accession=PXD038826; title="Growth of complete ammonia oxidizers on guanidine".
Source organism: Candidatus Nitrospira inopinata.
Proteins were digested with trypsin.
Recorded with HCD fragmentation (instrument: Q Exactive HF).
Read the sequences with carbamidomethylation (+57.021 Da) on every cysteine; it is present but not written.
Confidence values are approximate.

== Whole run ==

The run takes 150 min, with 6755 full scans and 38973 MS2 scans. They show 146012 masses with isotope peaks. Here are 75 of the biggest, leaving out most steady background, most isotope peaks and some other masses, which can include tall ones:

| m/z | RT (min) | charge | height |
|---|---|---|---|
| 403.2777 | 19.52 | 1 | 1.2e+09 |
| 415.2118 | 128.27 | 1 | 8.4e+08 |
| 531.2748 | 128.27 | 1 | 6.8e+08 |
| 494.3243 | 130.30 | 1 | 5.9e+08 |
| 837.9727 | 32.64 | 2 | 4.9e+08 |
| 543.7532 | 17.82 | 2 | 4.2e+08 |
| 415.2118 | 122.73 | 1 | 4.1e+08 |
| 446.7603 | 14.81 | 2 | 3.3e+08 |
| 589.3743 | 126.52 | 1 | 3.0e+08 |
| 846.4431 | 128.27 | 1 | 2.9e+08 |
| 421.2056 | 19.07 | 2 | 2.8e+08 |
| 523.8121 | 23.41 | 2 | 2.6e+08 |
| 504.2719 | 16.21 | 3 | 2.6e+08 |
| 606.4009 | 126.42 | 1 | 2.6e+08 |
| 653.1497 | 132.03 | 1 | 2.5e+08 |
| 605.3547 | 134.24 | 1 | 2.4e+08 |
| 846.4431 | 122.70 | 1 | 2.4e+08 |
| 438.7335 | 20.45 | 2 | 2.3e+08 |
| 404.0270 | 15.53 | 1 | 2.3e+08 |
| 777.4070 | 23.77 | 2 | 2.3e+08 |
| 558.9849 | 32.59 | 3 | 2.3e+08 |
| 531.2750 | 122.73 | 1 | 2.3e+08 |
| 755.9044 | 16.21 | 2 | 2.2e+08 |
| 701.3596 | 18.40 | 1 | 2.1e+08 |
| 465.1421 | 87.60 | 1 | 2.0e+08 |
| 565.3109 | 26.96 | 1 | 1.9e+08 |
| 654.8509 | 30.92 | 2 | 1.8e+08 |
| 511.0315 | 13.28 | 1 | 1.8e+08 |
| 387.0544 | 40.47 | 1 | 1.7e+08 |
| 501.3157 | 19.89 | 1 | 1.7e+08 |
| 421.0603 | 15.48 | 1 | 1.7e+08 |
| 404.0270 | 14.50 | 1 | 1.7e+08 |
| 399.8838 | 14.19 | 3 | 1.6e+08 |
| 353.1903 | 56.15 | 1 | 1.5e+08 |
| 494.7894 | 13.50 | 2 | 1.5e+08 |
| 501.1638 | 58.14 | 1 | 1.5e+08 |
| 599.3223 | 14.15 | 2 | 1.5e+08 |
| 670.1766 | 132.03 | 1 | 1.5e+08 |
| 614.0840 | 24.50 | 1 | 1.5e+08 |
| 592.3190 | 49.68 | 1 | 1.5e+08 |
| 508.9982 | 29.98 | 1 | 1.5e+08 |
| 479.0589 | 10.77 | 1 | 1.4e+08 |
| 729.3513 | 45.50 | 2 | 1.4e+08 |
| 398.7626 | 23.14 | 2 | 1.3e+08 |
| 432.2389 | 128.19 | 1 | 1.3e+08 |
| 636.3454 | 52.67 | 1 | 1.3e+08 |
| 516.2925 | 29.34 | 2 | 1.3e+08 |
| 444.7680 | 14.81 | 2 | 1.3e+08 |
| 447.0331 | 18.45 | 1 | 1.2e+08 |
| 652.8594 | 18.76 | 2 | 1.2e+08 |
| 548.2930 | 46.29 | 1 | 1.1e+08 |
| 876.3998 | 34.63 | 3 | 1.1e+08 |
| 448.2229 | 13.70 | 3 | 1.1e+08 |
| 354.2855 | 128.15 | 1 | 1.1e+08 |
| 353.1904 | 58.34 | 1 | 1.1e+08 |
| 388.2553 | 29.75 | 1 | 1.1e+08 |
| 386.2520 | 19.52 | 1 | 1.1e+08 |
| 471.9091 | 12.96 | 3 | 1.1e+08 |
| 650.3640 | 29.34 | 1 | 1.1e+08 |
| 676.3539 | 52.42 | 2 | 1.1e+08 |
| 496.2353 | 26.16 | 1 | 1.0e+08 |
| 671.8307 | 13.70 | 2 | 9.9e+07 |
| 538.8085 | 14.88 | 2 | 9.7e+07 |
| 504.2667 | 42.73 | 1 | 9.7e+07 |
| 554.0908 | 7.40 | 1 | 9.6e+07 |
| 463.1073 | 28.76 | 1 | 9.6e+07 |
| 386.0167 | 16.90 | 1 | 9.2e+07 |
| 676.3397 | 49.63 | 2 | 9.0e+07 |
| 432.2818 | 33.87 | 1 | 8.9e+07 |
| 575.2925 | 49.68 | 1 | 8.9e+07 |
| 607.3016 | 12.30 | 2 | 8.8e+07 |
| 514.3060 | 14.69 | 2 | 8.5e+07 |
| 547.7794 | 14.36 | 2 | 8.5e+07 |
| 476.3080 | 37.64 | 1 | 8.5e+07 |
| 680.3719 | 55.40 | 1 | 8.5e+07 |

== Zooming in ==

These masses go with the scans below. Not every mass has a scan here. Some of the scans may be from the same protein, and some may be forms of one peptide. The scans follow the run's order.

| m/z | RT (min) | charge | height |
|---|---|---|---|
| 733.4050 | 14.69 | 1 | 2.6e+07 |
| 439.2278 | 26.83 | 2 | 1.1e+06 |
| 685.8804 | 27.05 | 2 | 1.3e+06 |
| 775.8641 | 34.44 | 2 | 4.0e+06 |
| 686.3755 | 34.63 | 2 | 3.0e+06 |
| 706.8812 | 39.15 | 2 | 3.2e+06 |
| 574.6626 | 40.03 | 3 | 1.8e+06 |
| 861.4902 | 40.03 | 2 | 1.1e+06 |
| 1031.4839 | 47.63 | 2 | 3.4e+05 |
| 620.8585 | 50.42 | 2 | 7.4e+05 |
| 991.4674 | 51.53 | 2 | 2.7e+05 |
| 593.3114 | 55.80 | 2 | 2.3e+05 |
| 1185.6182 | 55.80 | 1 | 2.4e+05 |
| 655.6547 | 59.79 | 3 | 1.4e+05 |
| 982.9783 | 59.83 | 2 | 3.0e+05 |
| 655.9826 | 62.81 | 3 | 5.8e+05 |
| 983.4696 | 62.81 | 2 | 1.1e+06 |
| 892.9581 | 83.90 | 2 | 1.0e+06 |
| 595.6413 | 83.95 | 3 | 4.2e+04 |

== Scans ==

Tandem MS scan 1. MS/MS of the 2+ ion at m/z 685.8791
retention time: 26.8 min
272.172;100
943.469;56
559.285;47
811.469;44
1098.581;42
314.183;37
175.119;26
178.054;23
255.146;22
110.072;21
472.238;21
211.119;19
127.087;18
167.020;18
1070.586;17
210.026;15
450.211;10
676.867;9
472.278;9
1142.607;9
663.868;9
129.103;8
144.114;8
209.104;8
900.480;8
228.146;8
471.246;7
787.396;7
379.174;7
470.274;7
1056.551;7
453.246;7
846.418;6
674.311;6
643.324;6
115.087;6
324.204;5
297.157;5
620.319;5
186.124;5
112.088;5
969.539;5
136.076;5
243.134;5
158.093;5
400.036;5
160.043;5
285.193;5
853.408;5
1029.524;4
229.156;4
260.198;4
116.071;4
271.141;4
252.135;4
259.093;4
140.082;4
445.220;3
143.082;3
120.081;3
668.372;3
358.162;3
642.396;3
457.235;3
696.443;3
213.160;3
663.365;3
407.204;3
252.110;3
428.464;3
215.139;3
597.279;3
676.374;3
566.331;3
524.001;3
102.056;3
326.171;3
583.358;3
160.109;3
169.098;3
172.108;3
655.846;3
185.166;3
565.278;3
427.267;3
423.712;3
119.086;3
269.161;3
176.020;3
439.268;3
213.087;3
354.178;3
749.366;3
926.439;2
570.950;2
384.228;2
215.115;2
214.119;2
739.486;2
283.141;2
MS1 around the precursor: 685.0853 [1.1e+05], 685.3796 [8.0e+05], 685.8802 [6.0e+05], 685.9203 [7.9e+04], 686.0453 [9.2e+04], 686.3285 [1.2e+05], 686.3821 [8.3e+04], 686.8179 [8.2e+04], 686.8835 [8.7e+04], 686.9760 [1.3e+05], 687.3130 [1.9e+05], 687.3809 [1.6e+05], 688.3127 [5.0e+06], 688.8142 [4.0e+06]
Rank 1: ARLEILDTGEPR at M+1 (0.99)
Protein: Uncharacterized protein (NITINOP_0677, A0A0S4KTF0, Candidatus Nitrospira)
Peak assignments: imm. E (102.056); imm. R-NH3 (112.088); y1-NH3 (158.093); y1 (175.119); b2-NH3 (211.119); internal LE-CO (215.139); b2 (228.146); internal LE (243.134); y2-NH3 (255.146); y2 (272.172); b3-NH3 (324.204); b4-NH3 (453.246); b4 (470.274); internal EILD (471.246); y5 (559.285); b5-NH3 (566.331); b5 (583.358); y6 (674.311); p-H2O^2 (676.374); p-NH3^2 (676.867); b6 (696.443); y7 (787.396); b7 (811.469); y8 (900.480); b9 (969.539); y9 (1029.524); a10 (1070.586); b10 (1098.581); y10 (1142.607)

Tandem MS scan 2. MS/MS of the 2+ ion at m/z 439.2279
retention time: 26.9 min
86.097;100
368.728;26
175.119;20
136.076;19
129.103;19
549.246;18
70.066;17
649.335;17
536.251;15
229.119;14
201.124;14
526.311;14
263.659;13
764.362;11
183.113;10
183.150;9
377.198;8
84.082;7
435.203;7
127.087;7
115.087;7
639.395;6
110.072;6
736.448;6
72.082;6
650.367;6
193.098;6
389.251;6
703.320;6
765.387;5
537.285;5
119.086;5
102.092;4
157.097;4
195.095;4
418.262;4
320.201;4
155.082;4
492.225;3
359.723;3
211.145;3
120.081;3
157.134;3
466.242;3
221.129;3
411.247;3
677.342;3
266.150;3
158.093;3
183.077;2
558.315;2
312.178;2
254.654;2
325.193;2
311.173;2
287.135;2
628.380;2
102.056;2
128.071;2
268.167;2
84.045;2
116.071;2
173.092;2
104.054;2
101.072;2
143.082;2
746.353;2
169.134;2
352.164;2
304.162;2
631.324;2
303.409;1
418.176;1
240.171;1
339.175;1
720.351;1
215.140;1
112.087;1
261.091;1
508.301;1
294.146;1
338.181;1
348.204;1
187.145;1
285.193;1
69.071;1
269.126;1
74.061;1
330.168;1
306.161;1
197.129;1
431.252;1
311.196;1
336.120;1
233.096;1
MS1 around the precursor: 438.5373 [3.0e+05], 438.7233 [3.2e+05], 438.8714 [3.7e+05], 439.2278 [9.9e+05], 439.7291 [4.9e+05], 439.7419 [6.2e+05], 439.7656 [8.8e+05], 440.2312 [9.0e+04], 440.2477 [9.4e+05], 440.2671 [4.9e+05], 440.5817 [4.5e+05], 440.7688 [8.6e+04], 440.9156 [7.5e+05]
Rank 1: LDLTMER (0.99)
Protein: Uncharacterized protein (NITINOP_0677, A0A0S4KTF0, Candidatus Nitrospira)
Peak assignments: imm. T (74.061); imm. E-H2O (84.045); imm. L/I (86.097); imm. E (102.056); imm. M (104.054); imm. R-NH3 (112.087); y1-NH3 (158.093); y1 (175.119); a2 (201.124); b2 (229.119); y2-NH3 (287.135); y2 (304.162); internal DLT (330.168); y3-NH3 (418.176); y3 (435.203); y4 (536.251); y5-H2O (631.324); y5 (649.335); y6-H2O (746.353); y6 (764.362)

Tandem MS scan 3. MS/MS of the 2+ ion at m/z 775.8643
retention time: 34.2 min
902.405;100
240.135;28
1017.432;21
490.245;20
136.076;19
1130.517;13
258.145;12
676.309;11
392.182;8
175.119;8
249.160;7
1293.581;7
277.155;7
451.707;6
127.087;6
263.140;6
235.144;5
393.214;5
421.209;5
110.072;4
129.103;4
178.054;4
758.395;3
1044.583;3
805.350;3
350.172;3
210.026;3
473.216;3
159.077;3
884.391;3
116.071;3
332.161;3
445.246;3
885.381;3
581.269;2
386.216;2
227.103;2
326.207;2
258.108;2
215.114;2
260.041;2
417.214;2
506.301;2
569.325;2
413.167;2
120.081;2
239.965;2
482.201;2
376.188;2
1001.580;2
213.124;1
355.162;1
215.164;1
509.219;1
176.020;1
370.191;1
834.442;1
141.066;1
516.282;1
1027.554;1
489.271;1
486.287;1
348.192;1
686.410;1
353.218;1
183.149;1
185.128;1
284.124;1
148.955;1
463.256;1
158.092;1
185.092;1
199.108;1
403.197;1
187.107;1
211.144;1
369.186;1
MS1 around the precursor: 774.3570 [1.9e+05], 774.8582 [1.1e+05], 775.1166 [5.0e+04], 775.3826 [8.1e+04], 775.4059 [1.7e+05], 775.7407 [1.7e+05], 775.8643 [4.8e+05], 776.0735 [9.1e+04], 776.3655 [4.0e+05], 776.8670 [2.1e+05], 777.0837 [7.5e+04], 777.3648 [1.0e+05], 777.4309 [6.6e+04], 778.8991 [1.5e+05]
Rank 1: ASVYLDPEGEPSMR (0.99)
Protein: Uncharacterized protein (NITINOP_0677, A0A0S4KTF0, Candidatus Nitrospira)
Peak assignments: imm. Y (136.076); b2-H2O (141.066); y1-NH3 (158.092); b2 (159.077); y1 (175.119); internal PS (185.092); internal SV (187.107); internal PE-CO (199.108); internal PE (227.103); internal VY-CO (235.144); b3-H2O (240.135); internal YL-CO (249.160); b3 (258.145); internal VY (263.140); internal YL (277.155); internal PEG (284.124); internal SVY-H2O (332.161); internal SVY (350.172); internal YLD (392.182); a4 (393.214); b4-H2O (403.197); internal PEGE (413.167); b4 (421.209); y8^2 (451.707); internal SVYL (463.256); y4-NH3 (473.216); y4 (490.245); y9^2 (509.219); b5-H2O (516.282); y6 (676.309); y7 (805.350); y8-H2O (884.391); y8-NH3 (885.381); y8 (902.405); y9 (1017.432); y10 (1130.517); y11 (1293.581)

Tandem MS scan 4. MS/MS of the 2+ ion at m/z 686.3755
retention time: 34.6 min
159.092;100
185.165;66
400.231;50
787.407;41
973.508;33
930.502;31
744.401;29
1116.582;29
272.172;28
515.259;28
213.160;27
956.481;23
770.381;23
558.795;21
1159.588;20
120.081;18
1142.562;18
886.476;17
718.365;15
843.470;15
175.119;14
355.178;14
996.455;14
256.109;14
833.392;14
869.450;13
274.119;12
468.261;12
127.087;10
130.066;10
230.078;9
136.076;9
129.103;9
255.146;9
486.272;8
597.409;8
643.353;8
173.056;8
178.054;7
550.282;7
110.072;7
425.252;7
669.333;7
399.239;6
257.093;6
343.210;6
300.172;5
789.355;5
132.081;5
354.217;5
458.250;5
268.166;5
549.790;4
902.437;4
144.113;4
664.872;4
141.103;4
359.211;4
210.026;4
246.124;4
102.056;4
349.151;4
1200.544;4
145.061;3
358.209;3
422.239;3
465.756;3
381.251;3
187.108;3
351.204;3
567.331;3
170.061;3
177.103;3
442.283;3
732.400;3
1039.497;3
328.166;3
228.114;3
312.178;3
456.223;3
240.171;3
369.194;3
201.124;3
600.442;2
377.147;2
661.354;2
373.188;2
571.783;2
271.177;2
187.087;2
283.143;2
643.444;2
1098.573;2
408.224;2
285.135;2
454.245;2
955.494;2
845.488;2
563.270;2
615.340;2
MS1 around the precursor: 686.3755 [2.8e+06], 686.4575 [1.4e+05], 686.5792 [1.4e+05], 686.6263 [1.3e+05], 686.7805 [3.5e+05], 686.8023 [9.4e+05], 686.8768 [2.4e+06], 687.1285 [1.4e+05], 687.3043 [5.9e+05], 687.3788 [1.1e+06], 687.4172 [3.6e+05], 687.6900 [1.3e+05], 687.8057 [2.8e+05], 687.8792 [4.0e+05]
Rank 1: not identified

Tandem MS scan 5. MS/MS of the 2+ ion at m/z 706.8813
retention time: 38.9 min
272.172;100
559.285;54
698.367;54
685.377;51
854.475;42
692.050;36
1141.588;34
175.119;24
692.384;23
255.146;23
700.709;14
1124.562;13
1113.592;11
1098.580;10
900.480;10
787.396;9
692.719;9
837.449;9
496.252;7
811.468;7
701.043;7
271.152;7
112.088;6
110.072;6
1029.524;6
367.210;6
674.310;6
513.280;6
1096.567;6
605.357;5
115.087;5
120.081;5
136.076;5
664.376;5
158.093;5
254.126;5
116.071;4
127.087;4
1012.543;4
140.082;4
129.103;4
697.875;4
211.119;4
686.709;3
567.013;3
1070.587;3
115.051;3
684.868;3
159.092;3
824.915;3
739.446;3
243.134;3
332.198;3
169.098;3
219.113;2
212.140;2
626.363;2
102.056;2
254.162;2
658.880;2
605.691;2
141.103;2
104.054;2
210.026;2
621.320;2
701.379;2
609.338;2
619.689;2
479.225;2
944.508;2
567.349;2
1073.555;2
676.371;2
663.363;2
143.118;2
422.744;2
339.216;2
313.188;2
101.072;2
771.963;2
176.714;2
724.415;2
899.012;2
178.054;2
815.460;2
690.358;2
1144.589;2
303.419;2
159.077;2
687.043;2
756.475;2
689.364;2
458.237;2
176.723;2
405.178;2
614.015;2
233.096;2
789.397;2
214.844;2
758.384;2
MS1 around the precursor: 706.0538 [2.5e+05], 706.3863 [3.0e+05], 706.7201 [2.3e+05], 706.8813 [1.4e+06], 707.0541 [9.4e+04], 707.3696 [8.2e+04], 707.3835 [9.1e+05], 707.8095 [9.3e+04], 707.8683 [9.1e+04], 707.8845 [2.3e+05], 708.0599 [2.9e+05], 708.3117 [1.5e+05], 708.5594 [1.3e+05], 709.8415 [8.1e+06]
Rank 1: (carb)-ARLEILDTGEPR (0.85) or another sequence or form (0.15)
Protein: Uncharacterized protein (NITINOP_0677, A0A0S4KTF0, Candidatus Nitrospira)
Peak assignments: imm. E (102.056); imm. R-NH3 (112.088); b1 (115.051); y1-NH3 (158.093); internal TG (159.077); y1 (175.119); internal LE (243.134); b2-NH3 (254.126); y2-H2O (254.162); y2-NH3 (255.146); b2 (271.152); y2 (272.172); b3-NH3 (367.210); y4 (458.237); b4-NH3 (496.252); b4 (513.280); y5 (559.285); b5-NH3 (609.338); b5 (626.363); y6 (674.310); p-H2O^2 (697.875); p-NH3^2 (698.367); b6 (739.446); y7 (787.396); b7-NH3 (837.449); b7 (854.475); y8 (900.480); b9 (1012.543); y9 (1029.524); a10 (1113.592); b10-NH3 (1124.562); b10 (1141.588)

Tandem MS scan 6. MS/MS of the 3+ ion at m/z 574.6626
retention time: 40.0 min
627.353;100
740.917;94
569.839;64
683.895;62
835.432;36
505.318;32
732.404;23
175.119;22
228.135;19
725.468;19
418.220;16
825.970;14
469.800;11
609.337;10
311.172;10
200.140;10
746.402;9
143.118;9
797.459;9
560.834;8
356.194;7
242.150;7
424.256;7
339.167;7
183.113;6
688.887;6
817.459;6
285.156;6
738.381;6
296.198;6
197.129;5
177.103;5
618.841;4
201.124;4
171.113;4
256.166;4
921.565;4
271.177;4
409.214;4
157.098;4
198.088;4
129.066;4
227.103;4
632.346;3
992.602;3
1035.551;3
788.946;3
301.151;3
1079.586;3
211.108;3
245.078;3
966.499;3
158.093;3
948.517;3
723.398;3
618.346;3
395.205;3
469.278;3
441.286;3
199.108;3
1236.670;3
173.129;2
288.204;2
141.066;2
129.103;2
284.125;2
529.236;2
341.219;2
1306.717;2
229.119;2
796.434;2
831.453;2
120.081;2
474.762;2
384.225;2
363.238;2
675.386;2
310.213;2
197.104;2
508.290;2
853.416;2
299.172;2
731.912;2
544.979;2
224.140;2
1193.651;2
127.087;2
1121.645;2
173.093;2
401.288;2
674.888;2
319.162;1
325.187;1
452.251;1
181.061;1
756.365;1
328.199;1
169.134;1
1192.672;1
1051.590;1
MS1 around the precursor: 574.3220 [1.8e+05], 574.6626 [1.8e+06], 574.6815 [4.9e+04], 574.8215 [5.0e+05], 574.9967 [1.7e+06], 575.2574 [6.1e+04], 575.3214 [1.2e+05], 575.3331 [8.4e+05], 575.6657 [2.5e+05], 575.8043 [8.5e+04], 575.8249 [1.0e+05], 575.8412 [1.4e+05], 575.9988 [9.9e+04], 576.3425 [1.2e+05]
Rank 1: AGLNLDEAGRPNLILR (0.99)
Protein: Uncharacterized protein (NITINOP_0677, A0A0S4KTF0, Candidatus Nitrospira)
Peak assignments: b2 (129.066); internal GL-CO (143.118); y1-NH3 (158.093); internal GL (171.113); y1 (175.119); internal LN-CO (200.140); internal LD-CO (201.124); b3-H2O (224.140); internal LN (228.135); internal LD (229.119); b3 (242.150); internal DE (245.078); y2-NH3 (271.177); internal GLN (285.156); y2 (288.204); internal PNL (325.187); a4 (328.199); b4-NH3 (339.167); internal LNL (341.219); b4 (356.194); y6^2 (363.238); y3 (401.288); y7^2 (441.286); b5-NH3 (452.251); b5 (469.278); y8^2 (469.800); y9^2 (505.318); y10-H2O^2 (560.834); y10^2 (569.839); y11-H2O^2 (618.346); y11-NH3^2 (618.841); y11^2 (627.353); y12-H2O^2 (674.888); y12-NH3^2 (675.386); y12^2 (683.895); y6 (725.468); y13-H2O^2 (731.912); y13-NH3^2 (732.404); y13^2 (740.917); y14-NH3^2 (788.946); y14^2 (797.459); y15-NH3^2 (817.459); y15^2 (825.970); y8-NH3 (921.565); y9-NH3 (992.602); y10-NH3 (1121.645); y11-NH3 (1236.670)

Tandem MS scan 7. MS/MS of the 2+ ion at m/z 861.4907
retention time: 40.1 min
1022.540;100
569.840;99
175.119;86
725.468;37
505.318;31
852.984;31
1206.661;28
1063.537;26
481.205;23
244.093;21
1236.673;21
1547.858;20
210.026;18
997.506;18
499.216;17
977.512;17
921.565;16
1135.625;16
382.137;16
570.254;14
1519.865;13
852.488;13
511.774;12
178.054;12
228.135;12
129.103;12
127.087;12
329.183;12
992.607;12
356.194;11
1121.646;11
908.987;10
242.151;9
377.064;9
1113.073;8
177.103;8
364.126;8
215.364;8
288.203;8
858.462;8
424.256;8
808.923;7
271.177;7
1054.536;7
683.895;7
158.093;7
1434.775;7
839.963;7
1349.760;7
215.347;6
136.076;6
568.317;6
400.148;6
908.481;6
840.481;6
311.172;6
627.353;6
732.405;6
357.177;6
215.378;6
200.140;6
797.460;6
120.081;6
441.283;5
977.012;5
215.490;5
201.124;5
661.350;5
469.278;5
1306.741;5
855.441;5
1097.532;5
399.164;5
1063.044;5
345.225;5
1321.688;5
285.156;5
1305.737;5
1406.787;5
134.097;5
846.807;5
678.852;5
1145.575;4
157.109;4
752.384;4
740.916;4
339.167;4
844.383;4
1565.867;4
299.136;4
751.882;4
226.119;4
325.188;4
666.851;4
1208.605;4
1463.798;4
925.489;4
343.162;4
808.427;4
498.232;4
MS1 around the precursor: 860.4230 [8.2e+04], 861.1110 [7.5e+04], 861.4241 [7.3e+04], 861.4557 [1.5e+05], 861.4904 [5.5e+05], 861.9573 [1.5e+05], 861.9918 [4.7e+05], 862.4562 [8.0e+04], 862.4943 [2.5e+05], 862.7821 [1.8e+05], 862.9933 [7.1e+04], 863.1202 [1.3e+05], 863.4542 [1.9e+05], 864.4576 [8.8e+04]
Same neutral mass as scan 6, in a different charge state and at about the same time. Shared peaks include that scan's y2, y6, y9^2, y10^2, y11^2, y12^2, y13^2 and y14^2.
Rank 1: AGLNLDEAGRPNLILR (0.99)
Protein: Uncharacterized protein (NITINOP_0677, A0A0S4KTF0, Candidatus Nitrospira)
Peak assignments: y1-H2O (157.109); y1-NH3 (158.093); y1 (175.119); internal LN-CO (200.140); internal LN (228.135); b3 (242.151); y2-NH3 (271.177); internal GLN (285.156); y2 (288.203); internal PNL (325.188); b4-NH3 (339.167); internal NLD (343.162); b4 (356.194); a5 (441.283); b5 (469.278); y9^2 (505.318); y10^2 (569.840); y11^2 (627.353); b13^2 (661.350); y12^2 (683.895); y6 (725.468); y13-NH3^2 (732.405); y13^2 (740.916); y14^2 (797.460); p-H2O^2 (852.488); y8-NH3 (921.565); y9-NH3 (992.607); b10 (997.506); y10-NH3 (1121.646); b12 (1208.605); y11-NH3 (1236.673); b13 (1321.688); y12-NH3 (1349.760); a14 (1406.787); b14 (1434.775); y13-NH3 (1463.798); a15 (1519.865); b15 (1547.858)

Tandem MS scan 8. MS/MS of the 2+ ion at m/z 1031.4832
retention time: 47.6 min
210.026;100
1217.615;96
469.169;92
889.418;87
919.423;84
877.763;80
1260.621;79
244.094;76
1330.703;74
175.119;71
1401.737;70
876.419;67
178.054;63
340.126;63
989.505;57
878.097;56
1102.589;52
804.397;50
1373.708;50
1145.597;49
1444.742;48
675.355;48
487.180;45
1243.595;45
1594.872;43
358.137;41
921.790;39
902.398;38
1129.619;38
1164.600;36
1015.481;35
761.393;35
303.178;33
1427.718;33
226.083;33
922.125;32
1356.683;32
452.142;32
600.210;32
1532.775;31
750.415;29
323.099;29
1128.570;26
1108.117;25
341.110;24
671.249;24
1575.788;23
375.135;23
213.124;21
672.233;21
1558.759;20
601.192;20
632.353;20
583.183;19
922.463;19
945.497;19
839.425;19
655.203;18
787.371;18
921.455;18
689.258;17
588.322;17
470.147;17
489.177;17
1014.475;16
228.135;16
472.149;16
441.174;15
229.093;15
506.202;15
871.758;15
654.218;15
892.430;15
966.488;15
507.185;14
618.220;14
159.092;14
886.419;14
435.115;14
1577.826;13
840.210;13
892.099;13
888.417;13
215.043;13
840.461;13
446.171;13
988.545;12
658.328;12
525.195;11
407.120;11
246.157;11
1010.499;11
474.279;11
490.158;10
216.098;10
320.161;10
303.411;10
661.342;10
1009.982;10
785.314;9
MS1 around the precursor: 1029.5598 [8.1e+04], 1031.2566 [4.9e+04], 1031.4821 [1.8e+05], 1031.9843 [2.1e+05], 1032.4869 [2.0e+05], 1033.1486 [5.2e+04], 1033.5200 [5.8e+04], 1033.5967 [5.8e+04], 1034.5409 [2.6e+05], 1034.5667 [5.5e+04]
Rank 1: ENNEMALDLLDESNK(carb)QR (0.90)
Protein: Uncharacterized protein (NITINOP_0677, A0A0S4KTF0, Candidatus Nitrospira)
Peak assignments: y1 (175.119); a2 (216.098); b2-H2O (226.083); internal NN (229.093); b2 (244.094); y2 (303.178); b3-H2O (340.126); b3-NH3 (341.110); b3 (358.137); internal NEM (375.135); internal NEMA (446.171); b4-H2O (469.169); y3 (474.279); b4 (487.180); internal NNEM (489.177); y4 (588.322); b5-H2O (600.210); b5-NH3 (601.192); b5 (618.220); y5-NH3 (658.328); b6-H2O (671.249); b6-NH3 (672.233); y5 (675.355); b6 (689.258); b7-NH3 (785.314); y6-NH3 (787.371); y6 (804.397); y7-NH3 (902.398); y7 (919.423); y8-NH3 (1015.481); y9-NH3 (1128.570); y9 (1145.597); y10-NH3 (1243.595); y10 (1260.621); y11-NH3 (1356.683); y11 (1373.708); y12-NH3 (1427.718); y12 (1444.742); y13-NH3 (1558.759); y13 (1575.788)

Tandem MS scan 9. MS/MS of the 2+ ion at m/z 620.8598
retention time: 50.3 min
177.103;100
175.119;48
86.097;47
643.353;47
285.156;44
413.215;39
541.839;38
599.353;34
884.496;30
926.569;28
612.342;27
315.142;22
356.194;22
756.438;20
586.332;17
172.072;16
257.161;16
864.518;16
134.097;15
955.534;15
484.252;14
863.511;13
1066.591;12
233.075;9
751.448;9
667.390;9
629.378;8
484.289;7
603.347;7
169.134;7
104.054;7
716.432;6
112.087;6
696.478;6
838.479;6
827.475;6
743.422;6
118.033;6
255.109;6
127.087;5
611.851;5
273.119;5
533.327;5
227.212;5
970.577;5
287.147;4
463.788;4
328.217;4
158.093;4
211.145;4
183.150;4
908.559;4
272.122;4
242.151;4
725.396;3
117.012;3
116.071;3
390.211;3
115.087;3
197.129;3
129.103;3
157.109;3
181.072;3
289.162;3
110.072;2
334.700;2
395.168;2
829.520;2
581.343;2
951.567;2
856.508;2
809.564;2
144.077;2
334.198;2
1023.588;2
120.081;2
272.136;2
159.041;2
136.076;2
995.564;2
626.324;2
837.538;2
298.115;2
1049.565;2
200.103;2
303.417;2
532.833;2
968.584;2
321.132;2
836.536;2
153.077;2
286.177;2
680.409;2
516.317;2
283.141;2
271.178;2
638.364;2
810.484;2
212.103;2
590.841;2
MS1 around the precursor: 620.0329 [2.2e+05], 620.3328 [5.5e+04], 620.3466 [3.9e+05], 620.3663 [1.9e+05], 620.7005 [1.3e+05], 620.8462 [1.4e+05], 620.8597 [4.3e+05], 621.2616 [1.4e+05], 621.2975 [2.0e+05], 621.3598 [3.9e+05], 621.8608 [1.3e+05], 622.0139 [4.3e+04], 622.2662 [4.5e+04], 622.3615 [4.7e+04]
Rank 1: (carb)-DRPLLSLIDR (0.60) or another sequence or form (0.40)
Protein: Uncharacterized protein (NITINOP_0677, A0A0S4KTF0, Candidatus Nitrospira), if the peptide is right
Peak assignments: imm. L/I (86.097); imm. R-NH3 (112.087); y1-H2O (157.109); y1-NH3 (158.093); b1 (159.041); y1 (175.119); y2-H2O (272.136); y2-NH3 (273.119); a2 (287.147); b2-NH3 (298.115); b2 (315.142); b3-NH3 (395.168); y8^2 (463.788); y4 (516.317); y9-H2O^2 (532.833); y9-NH3^2 (533.327); y9^2 (541.839); y5 (603.347); p-H2O^2 (611.851); p-NH3^2 (612.342); b5 (638.364); y6 (716.432); b6 (725.396); a7 (810.484); y7 (829.520); b7 (838.479); y8-H2O (908.559); y8 (926.569); b8 (951.567); b9-NH3 (1049.565); b9 (1066.591)

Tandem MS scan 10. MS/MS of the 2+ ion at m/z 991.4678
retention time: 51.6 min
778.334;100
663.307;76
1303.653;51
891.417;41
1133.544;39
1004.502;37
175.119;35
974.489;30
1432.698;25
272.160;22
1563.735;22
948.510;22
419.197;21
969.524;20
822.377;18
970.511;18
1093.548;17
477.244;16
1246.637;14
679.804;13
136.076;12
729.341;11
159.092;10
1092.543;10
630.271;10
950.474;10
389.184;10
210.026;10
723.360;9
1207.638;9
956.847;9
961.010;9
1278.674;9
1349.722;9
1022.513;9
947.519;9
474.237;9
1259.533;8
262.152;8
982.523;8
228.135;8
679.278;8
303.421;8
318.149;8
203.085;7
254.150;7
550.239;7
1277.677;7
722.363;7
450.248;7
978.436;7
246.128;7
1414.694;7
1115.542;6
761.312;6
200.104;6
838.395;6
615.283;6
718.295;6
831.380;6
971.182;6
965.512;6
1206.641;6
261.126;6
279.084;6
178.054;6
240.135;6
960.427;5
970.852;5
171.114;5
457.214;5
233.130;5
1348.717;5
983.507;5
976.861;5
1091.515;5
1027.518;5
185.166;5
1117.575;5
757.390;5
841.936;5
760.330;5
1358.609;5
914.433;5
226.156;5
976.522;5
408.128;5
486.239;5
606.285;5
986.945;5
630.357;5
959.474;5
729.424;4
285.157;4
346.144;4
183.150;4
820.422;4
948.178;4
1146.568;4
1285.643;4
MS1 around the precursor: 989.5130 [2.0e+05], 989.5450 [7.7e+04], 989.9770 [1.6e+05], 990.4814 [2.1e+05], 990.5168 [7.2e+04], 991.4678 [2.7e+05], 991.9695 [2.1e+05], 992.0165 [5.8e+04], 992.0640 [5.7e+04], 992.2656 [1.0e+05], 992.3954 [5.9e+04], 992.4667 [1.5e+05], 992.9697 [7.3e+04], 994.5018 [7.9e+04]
Rank 1: TGLM(ox)MEGLELIN(deam)GESQSR (0.99)
Protein: Uncharacterized protein (NITINOP_0677, A0A0S4KTF0, Candidatus Nitrospira)
Peak assignments: internal GL (171.114); y1 (175.119); b3-H2O (254.150); internal LM(ox) (261.126); y2 (262.152); b3 (272.160); internal M(ox)M (279.084); internal GLM(ox) (318.149); internal M(ox)ME (408.128); b4 (419.197); y4 (477.244); b5-CH4SO (486.239); b5 (550.239); y5 (606.285); b6-CH4SO (615.283); y6 (663.307); b6 (679.278); b7-H2O (718.295); y7-H2O (760.330); y7-NH3 (761.312); y7 (778.334); b8-H2O (831.380); y8 (891.417); b9-CH4SO (914.433); p-CH4SO^2 (959.474); b9-H2O (960.427); b9 (978.436); y9 (1004.502); b10-CH4SO (1027.518); b10 (1091.515); y10-H2O (1115.542); y10 (1133.544); y11 (1246.637); y12-H2O (1285.643); y12 (1303.653); y13-H2O (1414.694); y13 (1432.698); y14 (1563.735)

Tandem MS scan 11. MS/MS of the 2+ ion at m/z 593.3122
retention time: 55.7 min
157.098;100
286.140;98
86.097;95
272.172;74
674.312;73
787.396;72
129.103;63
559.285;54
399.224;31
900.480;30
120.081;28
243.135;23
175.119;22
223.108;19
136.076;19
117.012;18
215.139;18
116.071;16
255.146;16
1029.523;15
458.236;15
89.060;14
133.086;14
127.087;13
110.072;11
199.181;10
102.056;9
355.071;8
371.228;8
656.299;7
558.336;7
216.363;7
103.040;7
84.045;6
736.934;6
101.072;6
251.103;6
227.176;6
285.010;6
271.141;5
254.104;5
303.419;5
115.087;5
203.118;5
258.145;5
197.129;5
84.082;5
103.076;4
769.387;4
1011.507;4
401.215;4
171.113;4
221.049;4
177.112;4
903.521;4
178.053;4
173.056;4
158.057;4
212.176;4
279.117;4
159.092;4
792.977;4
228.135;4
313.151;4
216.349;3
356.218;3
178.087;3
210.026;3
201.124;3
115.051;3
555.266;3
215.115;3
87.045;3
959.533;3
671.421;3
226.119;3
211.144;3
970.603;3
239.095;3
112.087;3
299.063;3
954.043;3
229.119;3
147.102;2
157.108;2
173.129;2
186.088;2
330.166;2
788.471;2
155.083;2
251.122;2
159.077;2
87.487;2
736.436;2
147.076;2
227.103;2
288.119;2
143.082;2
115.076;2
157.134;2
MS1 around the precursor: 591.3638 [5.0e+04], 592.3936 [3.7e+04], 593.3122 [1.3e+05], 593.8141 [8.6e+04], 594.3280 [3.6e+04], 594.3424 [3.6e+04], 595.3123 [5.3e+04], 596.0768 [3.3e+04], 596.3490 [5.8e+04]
Relative to scan 5, this peptide measures about 227.14 Da lighter. The peaks in common include that scan's y1, y2, y4, y5, y6, y7, y8 and y9. Shifted by that mass: that scan's b4 to 286.140 (b2 here), b5 to 399.224 (b3 here).
Rank 1: (carb)-LEILDTGEPR (0.90)
Protein: Uncharacterized protein (NITINOP_0677, A0A0S4KTF0, Candidatus Nitrospira)
Peak assignments: imm. E-H2O (84.045); imm. L/I (86.097); imm. E (102.056); imm. R-NH3 (112.087); a1 (129.103); b1 (157.098); y1-H2O (157.108); internal TG (159.077); y1 (175.119); internal IL-CO (199.181); internal LD-CO (201.124); internal EI-CO (215.139); internal EP (227.103); internal IL (227.176); internal LD (229.119); internal EI (243.135); y2-NH3 (255.146); a2 (258.145); y5-H2O^2 (271.141); y2 (272.172); b2 (286.140); internal TGE (288.119); internal LDT (330.166); internal EIL (356.218); a3 (371.228); b3 (399.224); y3 (401.215); y4 (458.236); y5 (559.285); y6-H2O (656.299); y6 (674.312); y7-H2O (769.387); y7 (787.396); y8 (900.480); b9 (1011.507); y9 (1029.523)

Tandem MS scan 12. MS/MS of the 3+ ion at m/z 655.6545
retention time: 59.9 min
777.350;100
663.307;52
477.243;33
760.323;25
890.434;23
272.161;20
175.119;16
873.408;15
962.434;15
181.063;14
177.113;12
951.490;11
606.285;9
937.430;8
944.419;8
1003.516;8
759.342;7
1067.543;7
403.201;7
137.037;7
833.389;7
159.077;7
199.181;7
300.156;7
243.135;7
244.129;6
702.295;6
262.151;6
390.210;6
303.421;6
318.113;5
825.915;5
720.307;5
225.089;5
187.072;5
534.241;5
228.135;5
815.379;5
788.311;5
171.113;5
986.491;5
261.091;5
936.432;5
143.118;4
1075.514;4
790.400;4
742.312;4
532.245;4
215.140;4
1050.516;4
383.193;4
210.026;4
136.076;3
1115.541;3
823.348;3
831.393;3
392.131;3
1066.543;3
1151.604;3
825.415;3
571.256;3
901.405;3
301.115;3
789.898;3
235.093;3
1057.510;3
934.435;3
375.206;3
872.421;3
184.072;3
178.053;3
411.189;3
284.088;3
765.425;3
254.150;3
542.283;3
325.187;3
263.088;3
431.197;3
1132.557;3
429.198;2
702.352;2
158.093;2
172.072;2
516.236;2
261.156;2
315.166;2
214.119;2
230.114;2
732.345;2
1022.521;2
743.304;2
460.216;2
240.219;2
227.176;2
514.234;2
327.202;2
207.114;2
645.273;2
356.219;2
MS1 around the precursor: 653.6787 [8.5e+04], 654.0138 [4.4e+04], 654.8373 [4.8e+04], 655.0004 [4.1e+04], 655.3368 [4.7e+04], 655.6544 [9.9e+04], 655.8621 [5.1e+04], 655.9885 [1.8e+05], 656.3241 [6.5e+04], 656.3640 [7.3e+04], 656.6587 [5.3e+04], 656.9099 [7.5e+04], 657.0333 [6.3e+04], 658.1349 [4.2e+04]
Relative to scan 10, this peptide measures about 16.98 Da lighter. Recurring here: scan 10's b3, y1, y2, y4, y5 and y6.
Rank 1: TGLMMEGLELINGESQSR (0.99)
Protein: Uncharacterized protein (NITINOP_0677, A0A0S4KTF0, Candidatus Nitrospira)
Peak assignments: internal GL-CO (143.118); y1-NH3 (158.093); b2 (159.077); internal GL (171.113); internal NG (172.072); y1 (175.119); internal EG (187.072); internal LI-CO (199.181); internal LE-CO (215.140); internal LI (227.176); internal IN (228.135); internal MM-CO (235.093); internal LE (243.135); b3-H2O (254.150); internal ME (261.091); y2 (262.151); internal MM (263.088); b3 (272.161); internal EGL (300.156); internal NGE (301.115); internal MEG (318.113); internal LEL (356.219); a4 (375.206); y3 (390.210); internal MME (392.131); b4 (403.201); internal EGLE (429.198); internal MEGL (431.197); y4-NH3 (460.216); y4 (477.243); b5-H2O (516.236); b5 (534.241); y5 (606.285); b6-H2O (645.273); y6 (663.307); b7-H2O (702.295); b7 (720.307); y7-H2O (759.342); y7-NH3 (760.323); y7 (777.350); b8-H2O (815.379); b8 (833.389); y8-H2O (872.421); y8-NH3 (873.408); y8 (890.434); a9 (934.435); b9-H2O (944.419); b9 (962.434); y9-NH3 (986.491); y9 (1003.516); b10-H2O (1057.510); b10 (1075.514); y10-NH3 (1115.541); y10 (1132.557)

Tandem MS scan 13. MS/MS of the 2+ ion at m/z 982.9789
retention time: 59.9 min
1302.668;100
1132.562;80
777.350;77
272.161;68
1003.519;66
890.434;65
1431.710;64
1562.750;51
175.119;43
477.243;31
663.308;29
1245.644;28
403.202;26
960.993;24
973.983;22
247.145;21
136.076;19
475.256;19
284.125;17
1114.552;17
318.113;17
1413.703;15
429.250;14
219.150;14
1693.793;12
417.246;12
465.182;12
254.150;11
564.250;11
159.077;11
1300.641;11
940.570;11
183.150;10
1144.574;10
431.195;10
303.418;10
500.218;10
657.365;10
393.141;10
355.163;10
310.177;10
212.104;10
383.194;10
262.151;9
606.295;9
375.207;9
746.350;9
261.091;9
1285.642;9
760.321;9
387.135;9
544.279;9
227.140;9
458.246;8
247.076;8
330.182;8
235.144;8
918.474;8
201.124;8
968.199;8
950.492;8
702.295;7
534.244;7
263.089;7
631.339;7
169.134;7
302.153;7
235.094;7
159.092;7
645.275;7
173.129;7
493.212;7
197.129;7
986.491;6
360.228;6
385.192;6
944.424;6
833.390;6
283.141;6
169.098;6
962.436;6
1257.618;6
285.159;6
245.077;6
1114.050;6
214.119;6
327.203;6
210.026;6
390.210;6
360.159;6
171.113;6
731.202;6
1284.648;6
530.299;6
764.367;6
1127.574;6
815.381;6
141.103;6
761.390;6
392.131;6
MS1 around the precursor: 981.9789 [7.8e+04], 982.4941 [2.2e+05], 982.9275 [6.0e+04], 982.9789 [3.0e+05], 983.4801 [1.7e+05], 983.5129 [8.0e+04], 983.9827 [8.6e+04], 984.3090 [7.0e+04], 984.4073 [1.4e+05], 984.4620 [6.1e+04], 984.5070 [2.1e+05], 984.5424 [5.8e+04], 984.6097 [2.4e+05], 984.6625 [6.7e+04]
The same neutral mass as scan 12, in a different charge state and at about the same time. Shared peaks include scan 12's y2, y3, y4, y6, y7, y8, y9 and y10.
Rank 1: TGLMMEGLELINGESQSR (0.99)
Protein: Uncharacterized protein (NITINOP_0677, A0A0S4KTF0, Candidatus Nitrospira)
Peak assignments: b2 (159.077); internal GL (171.113); y1 (175.119); internal MM-CO (235.094); b3-H2O (254.150); internal ME (261.091); y2 (262.151); internal MM (263.089); b3 (272.161); internal GLM (302.153); internal MEG (318.113); a4 (375.207); b4-H2O (385.192); y3 (390.210); internal MME (392.131); b4 (403.202); internal MEGL (431.195); y4 (477.243); b5 (534.244); b6-H2O (645.275); y6 (663.308); b7-H2O (702.295); y7-NH3 (760.321); y7 (777.350); b8-H2O (815.381); b8 (833.390); y8 (890.434); b9-H2O (944.424); b9 (962.436); y9-NH3 (986.491); y9 (1003.519); y10-H2O (1114.552); y10 (1132.562); y11 (1245.644); y13-H2O (1413.703); y13 (1431.710); y14 (1562.750); y15 (1693.793)

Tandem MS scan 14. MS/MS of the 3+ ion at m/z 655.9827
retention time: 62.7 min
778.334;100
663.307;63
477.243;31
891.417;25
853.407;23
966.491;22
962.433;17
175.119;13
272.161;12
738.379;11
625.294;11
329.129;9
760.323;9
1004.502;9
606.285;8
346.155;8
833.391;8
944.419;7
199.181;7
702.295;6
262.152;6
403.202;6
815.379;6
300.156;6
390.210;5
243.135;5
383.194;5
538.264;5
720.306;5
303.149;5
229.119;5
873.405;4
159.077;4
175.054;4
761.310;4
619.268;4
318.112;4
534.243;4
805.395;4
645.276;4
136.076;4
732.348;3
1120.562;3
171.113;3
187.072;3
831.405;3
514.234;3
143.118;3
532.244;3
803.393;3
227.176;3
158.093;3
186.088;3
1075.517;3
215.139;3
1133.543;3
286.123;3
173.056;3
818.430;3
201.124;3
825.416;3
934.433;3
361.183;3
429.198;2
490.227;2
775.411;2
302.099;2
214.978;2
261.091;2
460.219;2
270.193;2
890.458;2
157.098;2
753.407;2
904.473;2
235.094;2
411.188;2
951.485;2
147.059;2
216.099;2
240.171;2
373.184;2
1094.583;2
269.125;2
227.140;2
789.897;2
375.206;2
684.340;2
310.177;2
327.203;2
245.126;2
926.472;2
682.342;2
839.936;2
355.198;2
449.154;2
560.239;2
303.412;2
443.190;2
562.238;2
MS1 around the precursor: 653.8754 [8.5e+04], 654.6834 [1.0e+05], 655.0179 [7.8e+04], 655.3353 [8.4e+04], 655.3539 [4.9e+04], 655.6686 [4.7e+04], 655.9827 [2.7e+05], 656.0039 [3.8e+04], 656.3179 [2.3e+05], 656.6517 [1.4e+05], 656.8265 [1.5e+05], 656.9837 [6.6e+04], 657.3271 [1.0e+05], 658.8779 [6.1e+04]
Compared with scan 13, the neutral mass is about 0.98 Da heavier. Recurring here: scan 13's b5, b8, b9, y1, y2, y3, y4 and y6. Moved by the same mass: that scan's y7 to 778.334, y8 to 891.417, y9 to 1004.502, y10 to 1133.543.
Rank 1: TGLMMEGLELIN(deam)GESQSR (0.99)
Protein: Uncharacterized protein (NITINOP_0677, A0A0S4KTF0, Candidatus Nitrospira)
Peak assignments: internal GL-CO (143.118); y1-NH3 (158.093); b2 (159.077); internal GL (171.113); internal N(deam)G (173.056); y1 (175.119); internal EG (187.072); internal LI-CO (199.181); internal IN(deam)-CO (201.124); internal LE-CO (215.139); internal SQ (216.099); internal LI (227.176); internal IN(deam) (229.119); internal LE (243.135); y2-NH3 (245.126); internal ME (261.091); y2 (262.152); b3 (272.161); internal EGL (300.156); internal N(deam)GE (302.099); internal MEG (318.112); y3-NH3 (373.184); a4 (375.206); y3 (390.210); b4 (403.202); internal EGLE (429.198); internal MMEG (449.154); y4-NH3 (460.219); y4 (477.243); b5 (534.243); y5 (606.285); b6-H2O (645.276); y6 (663.307); b7-H2O (702.295); b7 (720.306); y7-H2O (760.323); y7-NH3 (761.310); y7 (778.334); a8 (805.395); b8-H2O (815.379); b8 (833.391); y8-H2O (873.405); y8 (891.417); a9 (934.433); b9-H2O (944.419); b9 (962.433); y9 (1004.502); b10 (1075.517); y10 (1133.543)

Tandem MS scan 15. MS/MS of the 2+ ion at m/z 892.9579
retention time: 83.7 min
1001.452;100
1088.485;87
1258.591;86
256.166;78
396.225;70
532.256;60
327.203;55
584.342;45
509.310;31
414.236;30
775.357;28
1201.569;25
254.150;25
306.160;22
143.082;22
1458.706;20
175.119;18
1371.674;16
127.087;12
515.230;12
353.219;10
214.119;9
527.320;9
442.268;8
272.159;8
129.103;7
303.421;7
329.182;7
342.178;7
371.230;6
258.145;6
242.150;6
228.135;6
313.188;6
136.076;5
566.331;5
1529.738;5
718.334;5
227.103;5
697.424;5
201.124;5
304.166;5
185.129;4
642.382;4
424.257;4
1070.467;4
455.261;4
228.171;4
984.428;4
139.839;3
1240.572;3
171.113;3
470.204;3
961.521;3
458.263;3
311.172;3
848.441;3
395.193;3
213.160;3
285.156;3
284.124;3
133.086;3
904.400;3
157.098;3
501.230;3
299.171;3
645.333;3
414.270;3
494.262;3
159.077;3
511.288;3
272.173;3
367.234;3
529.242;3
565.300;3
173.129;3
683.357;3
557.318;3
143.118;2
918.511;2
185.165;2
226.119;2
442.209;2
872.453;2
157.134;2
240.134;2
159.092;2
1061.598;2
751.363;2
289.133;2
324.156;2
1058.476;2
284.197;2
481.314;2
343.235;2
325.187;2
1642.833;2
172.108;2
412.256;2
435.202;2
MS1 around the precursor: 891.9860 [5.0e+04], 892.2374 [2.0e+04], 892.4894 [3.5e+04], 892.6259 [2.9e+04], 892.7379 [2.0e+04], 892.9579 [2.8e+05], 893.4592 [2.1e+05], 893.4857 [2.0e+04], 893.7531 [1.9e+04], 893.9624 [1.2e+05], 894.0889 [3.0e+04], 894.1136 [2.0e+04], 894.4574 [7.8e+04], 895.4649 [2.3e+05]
Rank 1: (carb)-VLASLGLSPEGWPEMR (0.90)
Protein: Uncharacterized protein (NITINOP_0677, A0A0S4KTF0, Candidatus Nitrospira)
Peak assignments: b1 (143.082); internal LG-CO (143.118); internal LA-CO (157.134); internal AS (159.077); imm. W (159.092); internal LG (171.113); internal SL-CO (173.129); y1 (175.119); internal LA (185.129); internal SL (201.124); internal PE (227.103); a2 (228.171); internal SLG-H2O (240.134); internal LAS-H2O (254.150); b2 (256.166); internal SLG (258.145); internal LAS (272.159); internal PEG (284.124); internal LGL (284.197); y2-NH3 (289.133); y2 (306.160); b3 (327.203); internal ASLG (329.182); internal SLGL (371.230); b4-H2O (396.225); b4 (414.236); y3 (435.202); internal PEGW (470.204); y8^2 (501.230); b5-H2O (509.310); y4-NH3 (515.230); b5 (527.320); y4 (532.256); b6-H2O (566.331); b6 (584.342); b7 (697.424); y5 (718.334); y6 (775.357); y7 (904.400); y8-NH3 (984.428); y8 (1001.452); y9-H2O (1070.467); y9 (1088.485); y10 (1201.569); y11-H2O (1240.572); y11 (1258.591); y12 (1371.674); y13 (1458.706); y14 (1529.738); y15 (1642.833)

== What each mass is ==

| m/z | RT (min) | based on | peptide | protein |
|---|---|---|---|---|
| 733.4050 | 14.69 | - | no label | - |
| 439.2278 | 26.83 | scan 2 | LDLTMER | Uncharacterized protein (A0A0S4KTF0) |
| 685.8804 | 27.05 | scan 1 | ARLEILDTGEPR at M+1 | Uncharacterized protein (A0A0S4KTF0) |
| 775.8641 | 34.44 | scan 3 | ASVYLDPEGEPSMR | Uncharacterized protein (A0A0S4KTF0) |
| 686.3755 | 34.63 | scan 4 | no label | - |
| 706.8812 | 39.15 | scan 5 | (carb)-ARLEILDTGEPR | Uncharacterized protein (A0A0S4KTF0) |
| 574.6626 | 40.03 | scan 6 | AGLNLDEAGRPNLILR | Uncharacterized protein (A0A0S4KTF0) |
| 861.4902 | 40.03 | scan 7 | AGLNLDEAGRPNLILR | Uncharacterized protein (A0A0S4KTF0) |
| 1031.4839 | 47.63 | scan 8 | ENNEMALDLLDESNK(carb)QR | Uncharacterized protein (A0A0S4KTF0) |
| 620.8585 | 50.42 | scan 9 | (carb)-DRPLLSLIDR (uncertain) | Uncharacterized protein (A0A0S4KTF0), if the peptide is right |
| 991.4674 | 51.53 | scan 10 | TGLM(ox)MEGLELIN(deam)GESQSR | Uncharacterized protein (A0A0S4KTF0) |
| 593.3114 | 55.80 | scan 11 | (carb)-LEILDTGEPR | Uncharacterized protein (A0A0S4KTF0) |
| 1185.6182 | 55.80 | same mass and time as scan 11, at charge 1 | (carb)-LEILDTGEPR | Uncharacterized protein (A0A0S4KTF0) |
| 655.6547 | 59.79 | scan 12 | TGLMMEGLELINGESQSR | Uncharacterized protein (A0A0S4KTF0) |
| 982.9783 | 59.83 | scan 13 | TGLMMEGLELINGESQSR | Uncharacterized protein (A0A0S4KTF0) |
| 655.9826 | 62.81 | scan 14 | TGLMMEGLELIN(deam)GESQSR | Uncharacterized protein (A0A0S4KTF0) |
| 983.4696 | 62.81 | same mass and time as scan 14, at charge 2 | TGLMMEGLELIN(deam)GESQSR | Uncharacterized protein (A0A0S4KTF0) |
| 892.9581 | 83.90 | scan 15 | (carb)-VLASLGLSPEGWPEMR | Uncharacterized protein (A0A0S4KTF0) |
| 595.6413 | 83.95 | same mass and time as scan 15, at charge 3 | (carb)-VLASLGLSPEGWPEMR | Uncharacterized protein (A0A0S4KTF0) |

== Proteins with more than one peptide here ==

- Scans 1, 2, 3, 5, 6, 7, 8, 10, 11, 12, 13, 14 and 15: 8 peptides of Uncharacterized protein (NITINOP_0677, A0A0S4KTF0, Candidatus Nitrospira). These scans cover residues 119-125, 129-144, 197-226, 264-279 and 324-354 of its 373 residues. Scan 9 may belong here too.